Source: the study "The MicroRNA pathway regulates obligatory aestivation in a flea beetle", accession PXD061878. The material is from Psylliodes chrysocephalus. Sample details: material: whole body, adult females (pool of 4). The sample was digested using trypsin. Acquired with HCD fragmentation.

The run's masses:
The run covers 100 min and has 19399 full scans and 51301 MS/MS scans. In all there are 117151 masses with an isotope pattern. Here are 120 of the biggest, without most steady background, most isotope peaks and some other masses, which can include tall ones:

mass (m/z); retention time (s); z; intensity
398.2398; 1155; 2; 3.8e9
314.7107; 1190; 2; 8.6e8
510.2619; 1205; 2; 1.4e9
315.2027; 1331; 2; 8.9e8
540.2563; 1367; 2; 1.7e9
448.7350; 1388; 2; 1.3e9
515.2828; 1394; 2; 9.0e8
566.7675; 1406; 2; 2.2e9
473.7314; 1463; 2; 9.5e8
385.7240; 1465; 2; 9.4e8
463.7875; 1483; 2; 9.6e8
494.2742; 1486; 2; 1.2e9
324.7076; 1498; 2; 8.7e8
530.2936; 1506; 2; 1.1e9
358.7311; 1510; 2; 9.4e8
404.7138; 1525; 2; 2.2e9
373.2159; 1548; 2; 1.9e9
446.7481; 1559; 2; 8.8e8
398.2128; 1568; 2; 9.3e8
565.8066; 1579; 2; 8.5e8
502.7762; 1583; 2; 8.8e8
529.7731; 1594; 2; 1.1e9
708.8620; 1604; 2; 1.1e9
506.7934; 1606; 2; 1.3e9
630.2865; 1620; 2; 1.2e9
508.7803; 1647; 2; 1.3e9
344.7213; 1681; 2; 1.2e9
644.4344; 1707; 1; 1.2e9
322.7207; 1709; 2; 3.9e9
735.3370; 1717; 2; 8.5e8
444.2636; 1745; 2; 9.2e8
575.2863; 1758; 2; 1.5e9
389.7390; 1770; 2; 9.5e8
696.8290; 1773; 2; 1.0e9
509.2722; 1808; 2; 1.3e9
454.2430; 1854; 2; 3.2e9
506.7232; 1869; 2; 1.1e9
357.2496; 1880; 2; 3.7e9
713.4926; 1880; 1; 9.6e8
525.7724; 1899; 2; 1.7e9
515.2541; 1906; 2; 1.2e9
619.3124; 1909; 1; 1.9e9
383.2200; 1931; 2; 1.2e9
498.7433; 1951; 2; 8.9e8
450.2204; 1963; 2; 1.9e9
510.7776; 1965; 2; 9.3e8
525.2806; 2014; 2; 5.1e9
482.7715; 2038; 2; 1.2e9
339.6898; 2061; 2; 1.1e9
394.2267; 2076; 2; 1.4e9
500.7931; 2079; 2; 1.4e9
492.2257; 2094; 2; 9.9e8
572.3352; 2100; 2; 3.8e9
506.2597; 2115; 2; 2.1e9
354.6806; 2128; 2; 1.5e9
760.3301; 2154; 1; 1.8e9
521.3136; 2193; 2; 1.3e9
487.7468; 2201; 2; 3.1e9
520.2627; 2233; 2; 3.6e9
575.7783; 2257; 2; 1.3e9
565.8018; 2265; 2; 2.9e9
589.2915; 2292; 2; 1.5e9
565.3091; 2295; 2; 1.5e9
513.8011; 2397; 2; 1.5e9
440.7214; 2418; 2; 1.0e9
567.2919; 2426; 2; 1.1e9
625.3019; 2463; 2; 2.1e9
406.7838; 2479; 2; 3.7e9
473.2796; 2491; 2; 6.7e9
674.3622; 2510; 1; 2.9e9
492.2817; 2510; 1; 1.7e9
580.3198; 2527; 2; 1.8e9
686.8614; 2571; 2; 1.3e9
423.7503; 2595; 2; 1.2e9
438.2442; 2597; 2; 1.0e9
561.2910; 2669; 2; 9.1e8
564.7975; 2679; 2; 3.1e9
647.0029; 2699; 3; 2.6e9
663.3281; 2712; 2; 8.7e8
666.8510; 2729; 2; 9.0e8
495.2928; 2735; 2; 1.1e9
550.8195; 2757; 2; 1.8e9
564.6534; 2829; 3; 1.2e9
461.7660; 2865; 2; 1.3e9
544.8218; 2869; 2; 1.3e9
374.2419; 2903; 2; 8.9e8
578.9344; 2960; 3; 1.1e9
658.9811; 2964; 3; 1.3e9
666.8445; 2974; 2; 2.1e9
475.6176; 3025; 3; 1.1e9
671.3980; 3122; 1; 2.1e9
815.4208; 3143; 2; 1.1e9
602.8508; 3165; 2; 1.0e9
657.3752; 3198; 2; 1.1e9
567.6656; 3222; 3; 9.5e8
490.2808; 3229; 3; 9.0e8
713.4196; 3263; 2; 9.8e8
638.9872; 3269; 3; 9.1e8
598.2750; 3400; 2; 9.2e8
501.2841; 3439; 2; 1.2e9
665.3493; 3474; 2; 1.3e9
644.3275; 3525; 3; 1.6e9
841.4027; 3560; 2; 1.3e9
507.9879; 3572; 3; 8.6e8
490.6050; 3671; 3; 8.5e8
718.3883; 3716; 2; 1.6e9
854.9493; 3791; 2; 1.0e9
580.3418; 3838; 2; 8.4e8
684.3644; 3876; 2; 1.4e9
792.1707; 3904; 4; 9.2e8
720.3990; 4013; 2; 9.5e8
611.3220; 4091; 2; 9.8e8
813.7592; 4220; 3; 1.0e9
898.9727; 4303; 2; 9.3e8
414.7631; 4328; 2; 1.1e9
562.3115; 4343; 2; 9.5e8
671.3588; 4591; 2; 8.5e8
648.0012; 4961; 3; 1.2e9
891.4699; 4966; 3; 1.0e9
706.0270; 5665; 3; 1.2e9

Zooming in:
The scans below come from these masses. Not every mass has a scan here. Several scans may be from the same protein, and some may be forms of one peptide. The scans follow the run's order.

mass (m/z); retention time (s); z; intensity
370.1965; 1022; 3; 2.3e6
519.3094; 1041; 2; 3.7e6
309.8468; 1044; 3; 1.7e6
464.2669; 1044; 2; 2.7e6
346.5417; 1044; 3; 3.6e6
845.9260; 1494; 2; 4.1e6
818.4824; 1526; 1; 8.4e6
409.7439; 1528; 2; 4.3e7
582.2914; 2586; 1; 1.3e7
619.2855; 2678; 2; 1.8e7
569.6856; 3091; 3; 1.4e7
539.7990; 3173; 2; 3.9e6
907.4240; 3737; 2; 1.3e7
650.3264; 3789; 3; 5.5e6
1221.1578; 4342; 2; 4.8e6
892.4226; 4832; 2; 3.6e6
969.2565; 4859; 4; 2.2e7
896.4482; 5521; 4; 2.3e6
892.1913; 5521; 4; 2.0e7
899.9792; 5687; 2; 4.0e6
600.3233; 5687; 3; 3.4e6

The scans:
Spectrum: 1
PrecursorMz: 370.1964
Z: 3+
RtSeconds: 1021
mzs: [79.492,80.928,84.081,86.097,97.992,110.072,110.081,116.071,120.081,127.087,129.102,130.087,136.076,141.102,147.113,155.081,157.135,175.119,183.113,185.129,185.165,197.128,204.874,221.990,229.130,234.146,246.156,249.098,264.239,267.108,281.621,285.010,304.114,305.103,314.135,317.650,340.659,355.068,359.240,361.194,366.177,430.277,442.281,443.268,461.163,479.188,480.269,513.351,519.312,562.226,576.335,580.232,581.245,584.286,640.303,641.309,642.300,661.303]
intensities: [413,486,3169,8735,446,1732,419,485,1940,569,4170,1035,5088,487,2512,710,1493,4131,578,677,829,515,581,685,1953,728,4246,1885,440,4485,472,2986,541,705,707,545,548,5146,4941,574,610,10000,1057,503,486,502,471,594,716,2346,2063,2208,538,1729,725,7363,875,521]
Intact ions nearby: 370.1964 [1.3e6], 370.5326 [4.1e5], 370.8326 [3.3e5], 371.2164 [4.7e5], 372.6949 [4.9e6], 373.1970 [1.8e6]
Peptide call: EHPDTVALAR [98%]
Fragment annotation: 86.097 is imm. L/I; 110.072 is imm. H; 157.135 is int AL-CO; 175.119 is y1+; 185.129 is int AL; 229.130 is y2-NH3+; 246.156 is y2+; 249.098 is b2-H2O+; 267.108 is b2+; 314.135 is int PDT; 359.240 is y3+; 430.277 is y4+; 479.188 is b4+; 562.226 is b5-H2O+; 580.232 is b5+

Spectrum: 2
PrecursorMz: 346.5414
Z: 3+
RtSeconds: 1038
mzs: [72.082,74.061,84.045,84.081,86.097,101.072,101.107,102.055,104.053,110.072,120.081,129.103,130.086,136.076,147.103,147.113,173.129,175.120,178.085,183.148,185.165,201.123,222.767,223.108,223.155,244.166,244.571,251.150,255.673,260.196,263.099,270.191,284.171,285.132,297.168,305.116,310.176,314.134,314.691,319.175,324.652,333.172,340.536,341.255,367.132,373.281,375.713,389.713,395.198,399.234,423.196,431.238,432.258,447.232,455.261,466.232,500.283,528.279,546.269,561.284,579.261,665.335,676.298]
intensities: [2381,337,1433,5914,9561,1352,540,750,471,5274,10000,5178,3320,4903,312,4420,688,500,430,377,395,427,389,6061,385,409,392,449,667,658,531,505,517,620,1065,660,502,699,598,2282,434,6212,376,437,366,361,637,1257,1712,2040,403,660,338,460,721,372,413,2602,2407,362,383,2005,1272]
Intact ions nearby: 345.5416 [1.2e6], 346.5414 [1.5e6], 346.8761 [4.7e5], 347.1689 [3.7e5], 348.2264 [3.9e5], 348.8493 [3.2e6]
Peptide call: RIEEHLLK [99%]
Fragment annotation: 74.061 is y1++; 84.045 is imm. E-H2O; 84.081 is imm. K-NH3; 86.097 is imm. L/I; 101.107 is imm. K; 102.055 is imm. E; 110.072 is imm. H; 129.103 is y1-H2O+; 130.086 is y1-NH3+; 147.113 is y1+; 255.673 is y4++; 260.196 is y2+; 270.191 is b2+; 333.172 is b5++; 340.536 is parent-H2O+++; 373.281 is y3+; 375.713 is y6-H2O++; 389.713 is b6++; 399.234 is b3+; 432.258 is y7-H2O++; 500.283 is a4+; 528.279 is b4+; 665.335 is b5+

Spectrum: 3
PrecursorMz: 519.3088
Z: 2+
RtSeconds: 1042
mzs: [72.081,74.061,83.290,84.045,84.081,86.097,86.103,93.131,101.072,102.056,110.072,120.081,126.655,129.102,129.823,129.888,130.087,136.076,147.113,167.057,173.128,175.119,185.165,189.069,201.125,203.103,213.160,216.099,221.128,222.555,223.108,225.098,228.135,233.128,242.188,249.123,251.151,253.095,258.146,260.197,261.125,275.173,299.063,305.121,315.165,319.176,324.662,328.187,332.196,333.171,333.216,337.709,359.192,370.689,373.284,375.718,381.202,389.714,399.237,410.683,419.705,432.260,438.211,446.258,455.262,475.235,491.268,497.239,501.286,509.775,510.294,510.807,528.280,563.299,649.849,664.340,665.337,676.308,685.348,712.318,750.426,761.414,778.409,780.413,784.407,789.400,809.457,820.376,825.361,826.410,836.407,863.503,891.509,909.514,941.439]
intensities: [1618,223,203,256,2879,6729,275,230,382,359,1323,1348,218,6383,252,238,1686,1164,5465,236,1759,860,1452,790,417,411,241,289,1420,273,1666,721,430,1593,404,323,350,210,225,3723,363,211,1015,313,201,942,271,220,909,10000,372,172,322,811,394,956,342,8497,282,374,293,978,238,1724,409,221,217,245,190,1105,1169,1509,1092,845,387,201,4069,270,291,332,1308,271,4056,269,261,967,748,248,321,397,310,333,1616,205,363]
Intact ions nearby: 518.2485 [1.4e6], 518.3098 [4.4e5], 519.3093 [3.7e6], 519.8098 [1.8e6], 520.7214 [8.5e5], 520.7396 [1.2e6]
The same neutral mass as scan 2, in a different charge state and at about the same time. Recurring here: scan 2's b3+, b4+, b5+, b5++, b6++, y1+, y2+ and y3+.
Peptide call: RIEEHLLK [85%]
Fragment annotation: 84.045 is imm. E-H2O; 84.081 is imm. K-NH3; 86.097 is imm. L/I; 102.056 is imm. E; 110.072 is imm. H; 129.102 is y1-H2O+; 130.087 is y1-NH3+; 147.113 is y1+; 242.188 is y2-H2O+; 251.151 is int HL; 260.197 is y2+; 324.662 is b5-NH3++; 333.171 is b5++; 373.284 is y3+; 375.718 is y6-H2O++; 381.202 is b6-NH3++; 389.714 is b6++; 399.237 is b3+; 432.260 is y7-H2O++; 446.258 is b7++; 510.294 is parent-H2O++; 528.280 is b4+; 665.337 is b5+; 750.426 is y6-H2O+; 778.409 is b6+; 863.503 is y7-H2O+; 891.509 is b7+

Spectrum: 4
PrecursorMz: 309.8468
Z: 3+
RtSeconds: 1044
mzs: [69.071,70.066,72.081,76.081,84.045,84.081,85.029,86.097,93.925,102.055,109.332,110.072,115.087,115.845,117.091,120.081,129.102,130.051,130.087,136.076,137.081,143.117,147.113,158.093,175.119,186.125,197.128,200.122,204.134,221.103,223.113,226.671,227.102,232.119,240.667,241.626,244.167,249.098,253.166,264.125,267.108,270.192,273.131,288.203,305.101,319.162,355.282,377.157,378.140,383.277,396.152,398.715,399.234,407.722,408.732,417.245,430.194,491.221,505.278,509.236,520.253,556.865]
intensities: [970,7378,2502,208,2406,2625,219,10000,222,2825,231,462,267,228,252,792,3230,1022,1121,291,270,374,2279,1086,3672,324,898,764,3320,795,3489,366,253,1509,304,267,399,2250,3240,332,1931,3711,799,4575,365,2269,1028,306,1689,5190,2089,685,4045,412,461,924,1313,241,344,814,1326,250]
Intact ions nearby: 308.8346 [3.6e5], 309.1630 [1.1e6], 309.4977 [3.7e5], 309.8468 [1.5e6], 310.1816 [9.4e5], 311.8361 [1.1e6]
Peptide call: LRIPEN(deam)GK [99%]
Fragment annotation: 70.066 is imm. P; 84.045 is imm. E-H2O; 84.081 is imm. K-NH3; 86.097 is imm. L/I; 102.055 is imm. E; 129.102 is y1-H2O+; 130.087 is y1-NH3+; 147.113 is y1+; 186.125 is y2-H2O+; 204.134 is y2+; 227.102 is int PE; 240.667 is b4++; 253.166 is b2-NH3+; 264.125 is y5-H2O++; 270.192 is b2+; 273.131 is y5++; 319.162 is y3+; 355.282 is a3+; 383.277 is b3+; 398.715 is y7-H2O++; 407.722 is y7++; 430.194 is y4-H2O+

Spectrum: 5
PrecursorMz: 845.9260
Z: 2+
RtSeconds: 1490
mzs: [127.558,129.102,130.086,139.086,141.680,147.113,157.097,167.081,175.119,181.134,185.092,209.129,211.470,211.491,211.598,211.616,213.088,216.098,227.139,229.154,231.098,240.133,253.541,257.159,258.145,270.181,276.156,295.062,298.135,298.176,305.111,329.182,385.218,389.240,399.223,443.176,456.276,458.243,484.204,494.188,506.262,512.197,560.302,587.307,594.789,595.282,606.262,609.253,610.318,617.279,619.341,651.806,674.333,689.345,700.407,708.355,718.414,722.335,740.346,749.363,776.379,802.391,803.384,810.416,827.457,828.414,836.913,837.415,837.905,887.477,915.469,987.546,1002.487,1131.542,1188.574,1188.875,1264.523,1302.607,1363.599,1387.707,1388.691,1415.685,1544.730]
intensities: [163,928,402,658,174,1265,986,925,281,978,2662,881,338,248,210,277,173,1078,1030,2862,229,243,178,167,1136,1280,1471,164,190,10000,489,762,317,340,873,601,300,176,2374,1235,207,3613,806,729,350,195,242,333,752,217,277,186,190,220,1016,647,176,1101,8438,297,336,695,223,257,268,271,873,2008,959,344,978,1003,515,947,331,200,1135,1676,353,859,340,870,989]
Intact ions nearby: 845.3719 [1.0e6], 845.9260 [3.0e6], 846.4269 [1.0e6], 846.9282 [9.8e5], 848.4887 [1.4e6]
Peptide call: RVEAMSQLSEGNIEK [99%]
Fragment annotation: 129.102 is y1-H2O+; 130.086 is y1-NH3+; 147.113 is y1+; 258.145 is y2-H2O+; 276.156 is y2+; 329.182 is int SQL; 385.218 is b3+; 389.240 is y3+; 458.243 is b8++; 560.302 is y5+; 587.307 is b5+; 594.789 is b11++; 651.806 is b12++; 674.333 is b6+; 689.345 is y6+; 708.355 is b13++; 776.379 is y7+; 802.391 is b7+; 836.913 is parent-H2O++; 837.415 is parent-NH3++; 887.477 is a8+; 915.469 is b8+; 1002.487 is b9+; 1131.542 is b10+; 1188.574 is b11+; 1302.607 is b12+; 1387.707 is a13+; 1415.685 is b13+; 1544.730 is b14+

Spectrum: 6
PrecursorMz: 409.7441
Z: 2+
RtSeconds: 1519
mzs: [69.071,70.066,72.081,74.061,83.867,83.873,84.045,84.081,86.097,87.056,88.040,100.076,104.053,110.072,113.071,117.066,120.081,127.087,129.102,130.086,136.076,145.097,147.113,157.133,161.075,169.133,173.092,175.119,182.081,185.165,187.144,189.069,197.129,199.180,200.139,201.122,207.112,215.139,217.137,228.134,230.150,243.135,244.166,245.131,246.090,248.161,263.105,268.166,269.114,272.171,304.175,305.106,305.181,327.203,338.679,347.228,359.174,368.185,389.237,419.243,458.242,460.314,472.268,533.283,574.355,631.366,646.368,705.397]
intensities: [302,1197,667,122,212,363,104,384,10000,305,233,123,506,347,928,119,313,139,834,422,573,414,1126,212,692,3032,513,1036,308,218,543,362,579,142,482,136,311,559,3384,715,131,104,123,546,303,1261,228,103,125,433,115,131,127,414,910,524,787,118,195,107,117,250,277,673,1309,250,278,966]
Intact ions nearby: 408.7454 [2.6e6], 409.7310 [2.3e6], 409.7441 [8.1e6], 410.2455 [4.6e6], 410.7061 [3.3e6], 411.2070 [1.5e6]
Peptide call: IMNLVTK [99%]
Fragment annotation: 72.081 is imm. V; 74.061 is imm. T; 84.081 is imm. K-NH3; 86.097 is imm. L/I; 87.056 is imm. N; 104.053 is imm. M; 129.102 is y1-H2O+; 130.086 is y1-NH3+; 147.113 is y1+; 200.139 is int NL-CO; 201.122 is int VT; 217.137 is a2+; 228.134 is int NL; 230.150 is y2-H2O+; 245.131 is b2+; 246.090 is int MN; 248.161 is y2+; 327.203 is int NLV; 347.228 is y3+; 359.174 is b3+; 458.242 is int MNLV; 460.314 is y4+; 574.355 is y5+; 705.397 is y6+

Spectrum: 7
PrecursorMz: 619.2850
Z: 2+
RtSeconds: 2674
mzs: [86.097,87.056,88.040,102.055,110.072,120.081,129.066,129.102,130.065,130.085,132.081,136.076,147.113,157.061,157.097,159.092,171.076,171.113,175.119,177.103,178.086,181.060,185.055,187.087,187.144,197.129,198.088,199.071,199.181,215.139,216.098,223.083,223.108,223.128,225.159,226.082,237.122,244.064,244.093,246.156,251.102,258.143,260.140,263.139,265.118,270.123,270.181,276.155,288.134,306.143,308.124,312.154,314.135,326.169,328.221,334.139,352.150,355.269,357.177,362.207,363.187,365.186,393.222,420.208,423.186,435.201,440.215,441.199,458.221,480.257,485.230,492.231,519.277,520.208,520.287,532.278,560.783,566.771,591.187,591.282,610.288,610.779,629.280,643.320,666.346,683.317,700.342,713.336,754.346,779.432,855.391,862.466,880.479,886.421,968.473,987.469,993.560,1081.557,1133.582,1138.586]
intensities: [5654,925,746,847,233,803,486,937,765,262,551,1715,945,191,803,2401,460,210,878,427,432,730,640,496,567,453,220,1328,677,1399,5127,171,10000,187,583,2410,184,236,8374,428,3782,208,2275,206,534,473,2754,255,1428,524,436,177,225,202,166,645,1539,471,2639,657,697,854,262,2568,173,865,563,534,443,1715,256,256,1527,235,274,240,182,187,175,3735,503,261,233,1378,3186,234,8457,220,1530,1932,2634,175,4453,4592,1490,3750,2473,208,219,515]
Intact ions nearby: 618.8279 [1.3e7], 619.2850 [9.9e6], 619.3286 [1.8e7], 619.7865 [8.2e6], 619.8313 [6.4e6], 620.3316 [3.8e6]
Peptide call: SYTWGYSFAR [99%]
Fragment annotation: 120.081 is imm. F; 136.076 is imm. Y; 159.092 is imm. W; 175.119 is y1+; 223.108 is a2+; 246.156 is y2+; 251.102 is b2+; 288.134 is int SFA-H2O; 306.143 is int SFA; 308.124 is int GYS; 334.139 is b3-H2O+; 352.150 is b3+; 393.222 is y3+; 435.201 is y7-NH3++; 480.257 is y4+; 485.230 is y8-H2O++; 610.779 is parent-NH3++; 643.320 is y5+; 683.317 is y6-NH3+; 700.342 is y6+; 886.421 is y7+; 987.469 is y8+
Likely co-fragmented peptide: NEITLFVGSEK [z=2] - 147.113 is y1+; 244.093 is b2+; 276.155 is y2+; 357.177 is b3+; 363.187 is y3+; 420.208 is y4+; 458.221 is b4+; 519.277 is y5+; 666.346 is y6+; 779.432 is y7+; 880.479 is y8+; 993.560 is y9+

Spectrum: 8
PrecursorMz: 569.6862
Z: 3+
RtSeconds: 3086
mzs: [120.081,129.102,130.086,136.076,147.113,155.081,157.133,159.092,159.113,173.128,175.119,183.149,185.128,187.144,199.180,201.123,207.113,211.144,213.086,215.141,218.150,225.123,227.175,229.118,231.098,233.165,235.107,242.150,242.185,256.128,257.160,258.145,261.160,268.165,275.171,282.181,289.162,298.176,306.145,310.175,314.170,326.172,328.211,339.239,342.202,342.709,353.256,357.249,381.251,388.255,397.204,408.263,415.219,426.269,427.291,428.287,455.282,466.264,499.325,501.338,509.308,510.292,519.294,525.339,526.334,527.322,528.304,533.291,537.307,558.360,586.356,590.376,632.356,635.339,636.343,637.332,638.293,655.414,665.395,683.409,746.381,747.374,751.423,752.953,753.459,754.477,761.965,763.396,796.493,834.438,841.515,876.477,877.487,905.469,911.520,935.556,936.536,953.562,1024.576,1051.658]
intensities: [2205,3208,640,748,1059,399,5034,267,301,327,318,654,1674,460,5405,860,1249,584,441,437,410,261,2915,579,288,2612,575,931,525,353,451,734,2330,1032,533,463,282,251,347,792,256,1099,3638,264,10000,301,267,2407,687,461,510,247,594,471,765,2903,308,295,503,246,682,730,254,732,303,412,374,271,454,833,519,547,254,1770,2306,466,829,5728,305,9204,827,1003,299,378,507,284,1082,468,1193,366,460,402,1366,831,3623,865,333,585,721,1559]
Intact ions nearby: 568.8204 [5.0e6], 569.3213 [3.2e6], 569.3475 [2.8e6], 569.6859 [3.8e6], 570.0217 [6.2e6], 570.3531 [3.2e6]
Peptide call: AIETIKPISVPGLLQK [99%]
Fragment annotation: 129.102 is y1-H2O+; 130.086 is y1-NH3+; 147.113 is y1+; 157.133 is a2+; 185.128 is b2+; 257.160 is y2-H2O+; 258.145 is y2-NH3+; 268.165 is int PGL; 275.171 is y2+; 298.176 is int PIS; 314.170 is b3+; 328.211 is y6++; 339.239 is int IKP; 381.251 is int PGLL; 388.255 is y3+; 397.204 is b4-H2O+; 415.219 is b4+; 426.269 is int KPIS; 501.338 is y4+; 509.308 is int PGLLQ; 510.292 is b5-H2O+; 526.334 is y10++; 528.304 is b5+; 558.360 is y5+; 590.376 is y11++; 655.414 is y6+; 752.953 is y14-H2O++; 753.459 is y14-H2O++ iso1; 754.477 is y7+; 761.965 is y14++; 841.515 is y8+; 935.556 is b9-H2O+; 936.536 is b9-NH3+; 953.562 is b9+; 1051.658 is y10+

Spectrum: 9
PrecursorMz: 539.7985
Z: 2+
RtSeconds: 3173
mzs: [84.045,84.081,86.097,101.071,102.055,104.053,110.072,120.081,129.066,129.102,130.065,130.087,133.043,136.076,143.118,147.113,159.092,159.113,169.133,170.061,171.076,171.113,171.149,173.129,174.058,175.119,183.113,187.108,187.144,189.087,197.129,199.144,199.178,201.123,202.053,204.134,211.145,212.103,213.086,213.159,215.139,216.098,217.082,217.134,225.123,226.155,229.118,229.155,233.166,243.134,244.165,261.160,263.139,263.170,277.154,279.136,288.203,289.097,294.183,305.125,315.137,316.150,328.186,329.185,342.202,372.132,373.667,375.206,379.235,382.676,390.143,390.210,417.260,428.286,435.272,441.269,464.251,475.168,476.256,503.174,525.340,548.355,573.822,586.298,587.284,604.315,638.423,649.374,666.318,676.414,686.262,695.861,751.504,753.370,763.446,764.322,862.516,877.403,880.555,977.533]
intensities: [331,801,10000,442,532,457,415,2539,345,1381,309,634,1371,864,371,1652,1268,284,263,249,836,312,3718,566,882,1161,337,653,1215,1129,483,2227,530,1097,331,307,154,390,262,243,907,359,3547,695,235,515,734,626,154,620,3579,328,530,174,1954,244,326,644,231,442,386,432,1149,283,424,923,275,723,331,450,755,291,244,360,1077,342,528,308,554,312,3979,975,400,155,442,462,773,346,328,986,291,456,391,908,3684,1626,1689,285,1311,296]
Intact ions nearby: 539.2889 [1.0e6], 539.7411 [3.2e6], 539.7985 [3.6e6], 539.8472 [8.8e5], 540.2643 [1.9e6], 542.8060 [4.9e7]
Peptide call: TDVSQLFLR [99%]
Fragment annotation: 84.045 is imm. Q-NH3; 86.097 is imm. L/I; 101.071 is imm. Q; 120.081 is imm. F; 175.119 is y1+; 189.087 is a2+; 217.082 is b2+; 288.203 is y2+; 316.150 is b3+; 329.185 is int SQL; 417.260 is y3-H2O+; 435.272 is y3+; 548.355 is y4+; 676.414 is y5+; 763.446 is y6+; 862.516 is y7+; 977.533 is y8+
Likely co-fragmented peptide: VVELLPPALK [z=2] - 147.113 is y1+; 199.144 is b2+; 328.186 is b3+; 428.286 is y4+; 441.269 is b4+; 525.340 is y5+; 638.423 is y6+; 751.504 is y7+; 880.555 is y8+

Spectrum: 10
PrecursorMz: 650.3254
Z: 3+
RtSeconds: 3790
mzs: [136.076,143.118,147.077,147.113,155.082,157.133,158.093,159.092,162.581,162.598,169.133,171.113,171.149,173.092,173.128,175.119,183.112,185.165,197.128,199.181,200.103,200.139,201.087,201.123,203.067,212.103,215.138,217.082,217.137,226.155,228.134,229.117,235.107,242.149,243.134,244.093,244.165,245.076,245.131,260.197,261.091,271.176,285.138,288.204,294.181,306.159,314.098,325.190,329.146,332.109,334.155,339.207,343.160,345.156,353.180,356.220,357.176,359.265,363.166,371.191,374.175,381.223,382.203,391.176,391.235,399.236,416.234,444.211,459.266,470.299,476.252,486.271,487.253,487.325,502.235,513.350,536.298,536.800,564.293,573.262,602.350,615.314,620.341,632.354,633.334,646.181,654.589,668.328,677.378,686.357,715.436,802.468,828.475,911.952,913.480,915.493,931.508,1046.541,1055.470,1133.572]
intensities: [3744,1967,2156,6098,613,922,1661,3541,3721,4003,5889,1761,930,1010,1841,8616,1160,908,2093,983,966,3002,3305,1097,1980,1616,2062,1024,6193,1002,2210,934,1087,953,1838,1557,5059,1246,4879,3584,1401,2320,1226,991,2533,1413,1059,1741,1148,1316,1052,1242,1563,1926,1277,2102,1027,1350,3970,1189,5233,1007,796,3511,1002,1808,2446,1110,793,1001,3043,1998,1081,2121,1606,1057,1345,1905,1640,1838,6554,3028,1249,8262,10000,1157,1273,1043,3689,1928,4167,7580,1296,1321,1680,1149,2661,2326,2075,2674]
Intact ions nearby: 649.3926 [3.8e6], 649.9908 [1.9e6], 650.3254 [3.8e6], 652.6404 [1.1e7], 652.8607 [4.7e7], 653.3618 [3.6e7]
Peptide call: LM(ox)EIGAAEADESLDQVLK at M+1 [98%]
Fragment annotation: 147.113 is y1+; 197.128 is b2-CH4SO+; 244.165 is y4++; 260.197 is y2+; 359.265 is y3+; 470.299 is y4-NH3+; 487.325 is y4+; 602.350 is y5+; 715.436 is y6+; 802.468 is y7+; 931.508 is y8+; 1046.541 is y9+

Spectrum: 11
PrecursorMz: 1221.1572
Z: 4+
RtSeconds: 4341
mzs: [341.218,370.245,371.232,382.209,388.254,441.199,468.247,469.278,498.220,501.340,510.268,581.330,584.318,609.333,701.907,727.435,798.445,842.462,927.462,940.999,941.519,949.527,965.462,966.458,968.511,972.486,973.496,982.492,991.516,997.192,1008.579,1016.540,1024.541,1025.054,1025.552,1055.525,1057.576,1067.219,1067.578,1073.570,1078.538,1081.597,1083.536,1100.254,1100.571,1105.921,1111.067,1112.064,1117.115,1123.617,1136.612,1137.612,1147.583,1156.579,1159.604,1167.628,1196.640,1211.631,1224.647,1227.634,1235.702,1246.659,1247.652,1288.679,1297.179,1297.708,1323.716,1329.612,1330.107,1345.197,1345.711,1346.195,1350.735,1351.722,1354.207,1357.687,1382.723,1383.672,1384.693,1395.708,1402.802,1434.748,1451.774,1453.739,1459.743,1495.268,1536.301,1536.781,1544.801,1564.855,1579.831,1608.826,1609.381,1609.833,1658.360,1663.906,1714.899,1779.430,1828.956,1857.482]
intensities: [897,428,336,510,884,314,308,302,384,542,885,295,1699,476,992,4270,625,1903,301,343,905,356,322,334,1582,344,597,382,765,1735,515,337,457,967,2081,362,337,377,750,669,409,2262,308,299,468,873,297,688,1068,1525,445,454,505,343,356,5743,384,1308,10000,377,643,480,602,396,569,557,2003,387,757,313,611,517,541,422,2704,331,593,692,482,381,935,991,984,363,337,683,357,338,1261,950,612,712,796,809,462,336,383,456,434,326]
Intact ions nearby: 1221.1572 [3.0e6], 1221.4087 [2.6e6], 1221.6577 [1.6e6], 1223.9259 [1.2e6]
Peptide call: not identified

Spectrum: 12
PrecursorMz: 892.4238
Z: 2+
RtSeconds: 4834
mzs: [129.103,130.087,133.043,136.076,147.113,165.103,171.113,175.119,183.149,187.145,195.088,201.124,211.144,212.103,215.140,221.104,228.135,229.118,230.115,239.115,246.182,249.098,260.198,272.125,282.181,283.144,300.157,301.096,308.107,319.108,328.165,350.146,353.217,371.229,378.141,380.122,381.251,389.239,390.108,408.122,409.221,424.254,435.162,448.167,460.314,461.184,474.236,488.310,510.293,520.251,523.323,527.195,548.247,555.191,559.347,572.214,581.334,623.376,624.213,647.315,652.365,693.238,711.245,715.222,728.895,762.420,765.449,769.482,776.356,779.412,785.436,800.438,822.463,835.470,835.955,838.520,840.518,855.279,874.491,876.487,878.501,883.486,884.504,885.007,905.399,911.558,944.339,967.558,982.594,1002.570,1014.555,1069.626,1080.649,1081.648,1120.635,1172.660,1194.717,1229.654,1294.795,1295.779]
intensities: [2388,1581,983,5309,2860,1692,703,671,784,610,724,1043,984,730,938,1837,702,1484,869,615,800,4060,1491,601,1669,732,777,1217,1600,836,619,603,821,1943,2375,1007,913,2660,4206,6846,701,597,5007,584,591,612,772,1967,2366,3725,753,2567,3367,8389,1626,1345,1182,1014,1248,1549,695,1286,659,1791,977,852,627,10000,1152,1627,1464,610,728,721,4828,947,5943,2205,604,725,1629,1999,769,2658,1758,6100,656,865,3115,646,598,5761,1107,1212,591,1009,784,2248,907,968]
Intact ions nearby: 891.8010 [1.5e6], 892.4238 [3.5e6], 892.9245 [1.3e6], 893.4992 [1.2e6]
Peptide call: C(pyrocam)TYFC(cam)SAAAPLAVEIK [70%]
Fragment annotation: 129.103 is y1-H2O+; 130.087 is y1-NH3+; 133.043 is imm. C(cam); 136.076 is imm. Y; 147.113 is y1+; 171.113 is int AV; 183.149 is int PL-CO; 201.124 is int VE-CO; 211.144 is int PL; 212.103 is int SAA-H2O; 229.118 is int VE; 230.115 is int SAA; 260.198 is y2+; 282.181 is int APL; 300.157 is int AVE; 301.096 is int C(cam)SA-H2O; 308.107 is int FC(cam); 319.108 is int C(cam)SA; 353.217 is int AAPL; 371.229 is y3-H2O+; 381.251 is int PLAV; 389.239 is y3+; 390.108 is b3-H2O+; 408.122 is b3+; 488.310 is y4+; 510.293 is int PLAVE; 527.195 is a4+; 555.191 is b4+; 559.347 is y5+; 572.214 is int TYFC(cam); 623.376 is int PLAVEI; 715.222 is b5+; 769.482 is y7+; 840.518 is y8+; 855.279 is b7-H2O+; 911.558 is y9+; 982.594 is y10+; 1069.626 is y11+; 1229.654 is y12+

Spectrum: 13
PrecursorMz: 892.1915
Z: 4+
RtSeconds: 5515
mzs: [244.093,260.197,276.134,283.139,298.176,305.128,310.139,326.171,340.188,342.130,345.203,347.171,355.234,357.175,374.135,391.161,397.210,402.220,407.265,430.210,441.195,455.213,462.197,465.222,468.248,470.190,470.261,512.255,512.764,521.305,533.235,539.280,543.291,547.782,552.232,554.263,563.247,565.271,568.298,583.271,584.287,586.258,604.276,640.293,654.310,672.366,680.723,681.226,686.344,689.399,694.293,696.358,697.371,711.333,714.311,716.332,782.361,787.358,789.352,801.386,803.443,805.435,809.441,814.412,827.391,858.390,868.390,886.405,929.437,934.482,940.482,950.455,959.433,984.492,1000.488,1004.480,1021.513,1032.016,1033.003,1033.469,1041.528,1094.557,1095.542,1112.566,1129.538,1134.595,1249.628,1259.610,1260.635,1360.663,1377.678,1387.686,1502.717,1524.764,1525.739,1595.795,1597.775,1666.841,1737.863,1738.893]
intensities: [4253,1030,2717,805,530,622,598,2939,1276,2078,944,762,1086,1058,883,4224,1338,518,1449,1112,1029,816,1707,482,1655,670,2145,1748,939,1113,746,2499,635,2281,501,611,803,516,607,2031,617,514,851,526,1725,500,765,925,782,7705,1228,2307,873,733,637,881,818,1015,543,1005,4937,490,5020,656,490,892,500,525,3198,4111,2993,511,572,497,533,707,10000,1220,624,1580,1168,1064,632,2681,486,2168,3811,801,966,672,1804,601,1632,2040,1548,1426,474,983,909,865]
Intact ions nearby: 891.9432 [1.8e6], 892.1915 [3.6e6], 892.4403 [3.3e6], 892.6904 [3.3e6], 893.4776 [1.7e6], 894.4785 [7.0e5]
Peptide call: LLQDPEIMTAFQDPEVAAAFQDISMNPANFIK at M+1 [99%]
Fragment annotation: 244.093 is int QD; 260.197 is y2+; 276.134 is int FQ; 283.139 is int NPA; 326.171 is int PEV; 340.188 is int PEI; 342.130 is int DPE; 345.203 is y6++; 347.171 is int AFQ; 355.234 is b3+; 357.175 is int LQD; 391.161 is int FQD; 397.210 is int PEVA; 402.220 is y7++; 407.265 is y3+; 430.210 is int PANF; 441.195 is int DPEV; 455.213 is int DPEI; 462.197 is int AFQD; 468.248 is int PEVAA; 470.190 is int QDPE; 470.261 is b4+; 521.305 is y4+; 539.280 is int PEVAAA; 543.291 is int PANFI; 672.366 is y6-NH3+; 689.399 is y6+; 696.358 is b6+; 803.443 is y7+; 809.441 is b7+; 934.482 is y8+; 940.482 is b8+; 1004.480 is y9-NH3+; 1021.513 is y9+; 1032.016 is y19++; 1041.528 is b9+; 1094.557 is b10-H2O+; 1095.542 is b10-NH3+; 1112.566 is b10+; 1134.595 is y10+; 1249.628 is y11+; 1360.663 is y12-NH3+; 1377.678 is y12+; 1387.686 is b12+; 1502.717 is b13+; 1524.764 is y13+; 1595.795 is y14+; 1666.841 is y15+; 1737.863 is y16+

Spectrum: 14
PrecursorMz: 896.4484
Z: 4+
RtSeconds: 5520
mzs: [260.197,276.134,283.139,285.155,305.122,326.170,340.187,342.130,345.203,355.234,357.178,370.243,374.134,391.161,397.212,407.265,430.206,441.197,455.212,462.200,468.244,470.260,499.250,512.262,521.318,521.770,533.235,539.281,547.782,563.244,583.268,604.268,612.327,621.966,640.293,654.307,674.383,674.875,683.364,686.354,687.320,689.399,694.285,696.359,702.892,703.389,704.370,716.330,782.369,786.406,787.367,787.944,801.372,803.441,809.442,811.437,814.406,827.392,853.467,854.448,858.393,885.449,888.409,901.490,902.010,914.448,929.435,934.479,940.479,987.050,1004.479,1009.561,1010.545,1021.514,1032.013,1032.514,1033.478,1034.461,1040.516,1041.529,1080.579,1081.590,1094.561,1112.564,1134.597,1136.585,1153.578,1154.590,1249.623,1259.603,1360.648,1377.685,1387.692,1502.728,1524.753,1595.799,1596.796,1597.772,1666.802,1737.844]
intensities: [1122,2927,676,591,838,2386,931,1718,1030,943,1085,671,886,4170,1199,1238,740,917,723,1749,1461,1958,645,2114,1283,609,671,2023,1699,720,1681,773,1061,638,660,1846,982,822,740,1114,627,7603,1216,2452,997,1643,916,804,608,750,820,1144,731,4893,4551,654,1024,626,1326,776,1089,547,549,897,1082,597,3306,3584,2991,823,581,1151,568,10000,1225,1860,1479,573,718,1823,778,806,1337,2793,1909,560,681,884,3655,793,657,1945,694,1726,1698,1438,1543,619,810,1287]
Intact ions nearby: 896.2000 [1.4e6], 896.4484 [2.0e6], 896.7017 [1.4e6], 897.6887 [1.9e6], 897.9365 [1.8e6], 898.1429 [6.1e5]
Peptide call: LLQDPEIMTAFQDP(ox)EVAAAFQDISMNPANFIK at M+2 [90%]
Fragment annotation: 260.197 is y2+; 276.134 is int FQ; 283.139 is int NPA; 340.187 is int PEI; 342.130 is int DPE; 345.203 is y6++; 355.234 is b3+; 357.178 is int LQD; 391.161 is int FQD; 407.265 is y3+; 430.206 is int PANF; 455.212 is int DPEI; 462.200 is int AFQD; 470.260 is b4+; 689.399 is y6+; 696.359 is b6+; 803.441 is y7+; 809.442 is b7+; 934.479 is y8+; 940.479 is b8+; 1004.479 is y9-NH3+; 1021.514 is y9+; 1041.529 is b9+; 1094.561 is b10-H2O+; 1112.564 is b10+; 1134.597 is y10+; 1249.623 is y11+; 1360.648 is y12-NH3+; 1377.685 is y12+; 1387.692 is b12+; 1502.728 is b13+; 1524.753 is y13+; 1595.799 is y14+; 1596.796 is y14+ iso1

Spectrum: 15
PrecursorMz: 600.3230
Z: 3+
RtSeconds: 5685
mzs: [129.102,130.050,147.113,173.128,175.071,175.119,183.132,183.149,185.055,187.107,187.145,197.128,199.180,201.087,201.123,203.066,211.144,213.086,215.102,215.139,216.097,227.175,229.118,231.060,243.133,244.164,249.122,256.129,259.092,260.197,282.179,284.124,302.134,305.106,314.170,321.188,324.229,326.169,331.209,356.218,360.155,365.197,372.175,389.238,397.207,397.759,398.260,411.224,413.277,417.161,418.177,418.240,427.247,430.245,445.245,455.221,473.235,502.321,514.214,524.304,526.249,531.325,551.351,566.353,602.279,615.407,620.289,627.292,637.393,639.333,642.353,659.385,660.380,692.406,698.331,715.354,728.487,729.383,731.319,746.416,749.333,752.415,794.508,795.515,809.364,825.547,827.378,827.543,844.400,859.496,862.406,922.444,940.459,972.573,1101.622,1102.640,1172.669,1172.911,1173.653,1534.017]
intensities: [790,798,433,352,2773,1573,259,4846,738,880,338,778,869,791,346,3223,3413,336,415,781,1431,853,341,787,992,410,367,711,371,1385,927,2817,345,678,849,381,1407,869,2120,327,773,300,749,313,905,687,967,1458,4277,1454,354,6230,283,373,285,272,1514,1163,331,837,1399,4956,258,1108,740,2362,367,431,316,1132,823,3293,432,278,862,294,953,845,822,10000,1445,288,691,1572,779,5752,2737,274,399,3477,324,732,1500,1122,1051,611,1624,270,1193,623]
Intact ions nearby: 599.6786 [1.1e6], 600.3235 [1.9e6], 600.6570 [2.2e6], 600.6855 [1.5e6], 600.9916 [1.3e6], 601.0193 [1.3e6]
Peptide call: DSVDPIAELLSQLSGVR [99%]
Fragment annotation: 173.128 is int LS-CO; 175.071 is a2+; 175.119 is y1+; 183.149 is int PI-CO; 185.055 is b2-H2O+; 187.107 is int SV; 199.180 is int LL-CO; 201.087 is int AE; 201.123 is int LS; 203.066 is b2+; 211.144 is int PI; 213.086 is int DP; 215.102 is int VD; 215.139 is int EL-CO; 216.097 is int SQ; 227.175 is int LL; 243.133 is int EL; 282.179 is int PIA; 284.124 is b3-H2O+; 302.134 is b3+; 314.170 is int IAE; 321.188 is y6-H2O++; 326.169 is int DPI; 331.209 is y3+; 356.218 is int ELL; 365.197 is y7-NH3++; 397.207 is int DPIA; 411.224 is int PIAE; 417.161 is b4+; 418.240 is y4+; 514.214 is b5+; 524.304 is int PIAEL; 531.325 is y5+; 627.292 is b6+; 637.393 is int PIAELL; 642.353 is y6-NH3+; 659.385 is y6+; 698.331 is b7+; 729.383 is y7-NH3+; 746.416 is y7+; 809.364 is b8-H2O+; 827.378 is b8+; 859.496 is y8+; 922.444 is b9-H2O+; 940.459 is b9+; 972.573 is y9+; 1101.622 is y10+; 1172.669 is y11+

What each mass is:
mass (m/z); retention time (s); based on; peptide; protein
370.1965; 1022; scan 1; EHPDTVALAR; long-chain-fatty-acid--CoA ligase (A0A9P0D114)
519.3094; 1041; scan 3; RIEEHLLK; STI1 domain-containing protein (A0A9P0CQ41)
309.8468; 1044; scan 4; LRIPEN(deam)GK; long-chain-fatty-acid--CoA ligase (A0A9P0D114)
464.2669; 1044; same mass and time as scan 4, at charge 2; LRIPEN(deam)GK; long-chain-fatty-acid--CoA ligase (A0A9P0D114)
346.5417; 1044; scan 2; RIEEHLLK; STI1 domain-containing protein (A0A9P0CQ41)
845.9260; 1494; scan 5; RVEAMSQLSEGNIEK; STI1 domain-containing protein (A0A9P0CQ41)
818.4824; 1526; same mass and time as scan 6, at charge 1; IMNLVTK; STI1 domain-containing protein (A0A9P0CQ41)
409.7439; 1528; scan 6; IMNLVTK; STI1 domain-containing protein (A0A9P0CQ41)
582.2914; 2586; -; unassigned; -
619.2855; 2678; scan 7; SYTWGYSFAR; long-chain-fatty-acid--CoA ligase (A0A9P0D114)
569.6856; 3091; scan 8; AIETIKPISVPGLLQK; long-chain-fatty-acid--CoA ligase (A0A9P0D114)
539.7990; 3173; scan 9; TDVSQLFLR; STI1 domain-containing protein (A0A9P0CQ41)
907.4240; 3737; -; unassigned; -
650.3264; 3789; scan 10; LM(ox)EIGAAEADESLDQVLK at M+1; long-chain-fatty-acid--CoA ligase (A0A9P0D114)
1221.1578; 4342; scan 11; unassigned; -
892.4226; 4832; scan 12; C(pyrocam)TYFC(cam)SAAAPLAVEIK (uncertain); long-chain-fatty-acid--CoA ligase (A0A9P0D114), if the peptide is right
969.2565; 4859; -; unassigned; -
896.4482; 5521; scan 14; LLQDPEIMTAFQDP(ox)EVAAAFQDISMNPANFIK at M+2; STI1 domain-containing protein (A0A9P0CQ41)
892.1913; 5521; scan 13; LLQDPEIMTAFQDPEVAAAFQDISMNPANFIK at M+1; STI1 domain-containing protein (A0A9P0CQ41)
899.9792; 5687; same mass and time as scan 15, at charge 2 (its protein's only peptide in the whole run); DSVDPIAELLSQLSGVR; RING-type E3 ubiquitin transferase (A0A9P0CPE9) (rests on one peptide)
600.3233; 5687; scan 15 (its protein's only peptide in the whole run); DSVDPIAELLSQLSGVR; RING-type E3 ubiquitin transferase (A0A9P0CPE9) (rests on one peptide)

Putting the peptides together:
- Scans 1, 4, 7, 8 and 10: 5 peptides of long-chain-fatty-acid--CoA ligase (PSYICH_LOCUS13711, A0A9P0D114). These scans cover residues 85-108, 112-121, 247-264 and 414-423 of its 714 residues. Scan 12 may belong here too.
- Scans 2, 3, 5, 6, 9, 13 and 14: 5 peptides of STI1 domain-containing protein (PSYICH_LOCUS5181, A0A9P0CQ41). These scans cover residues 110-118, 410-424, 522-529, 578-609 and 616-622 of its 675 residues.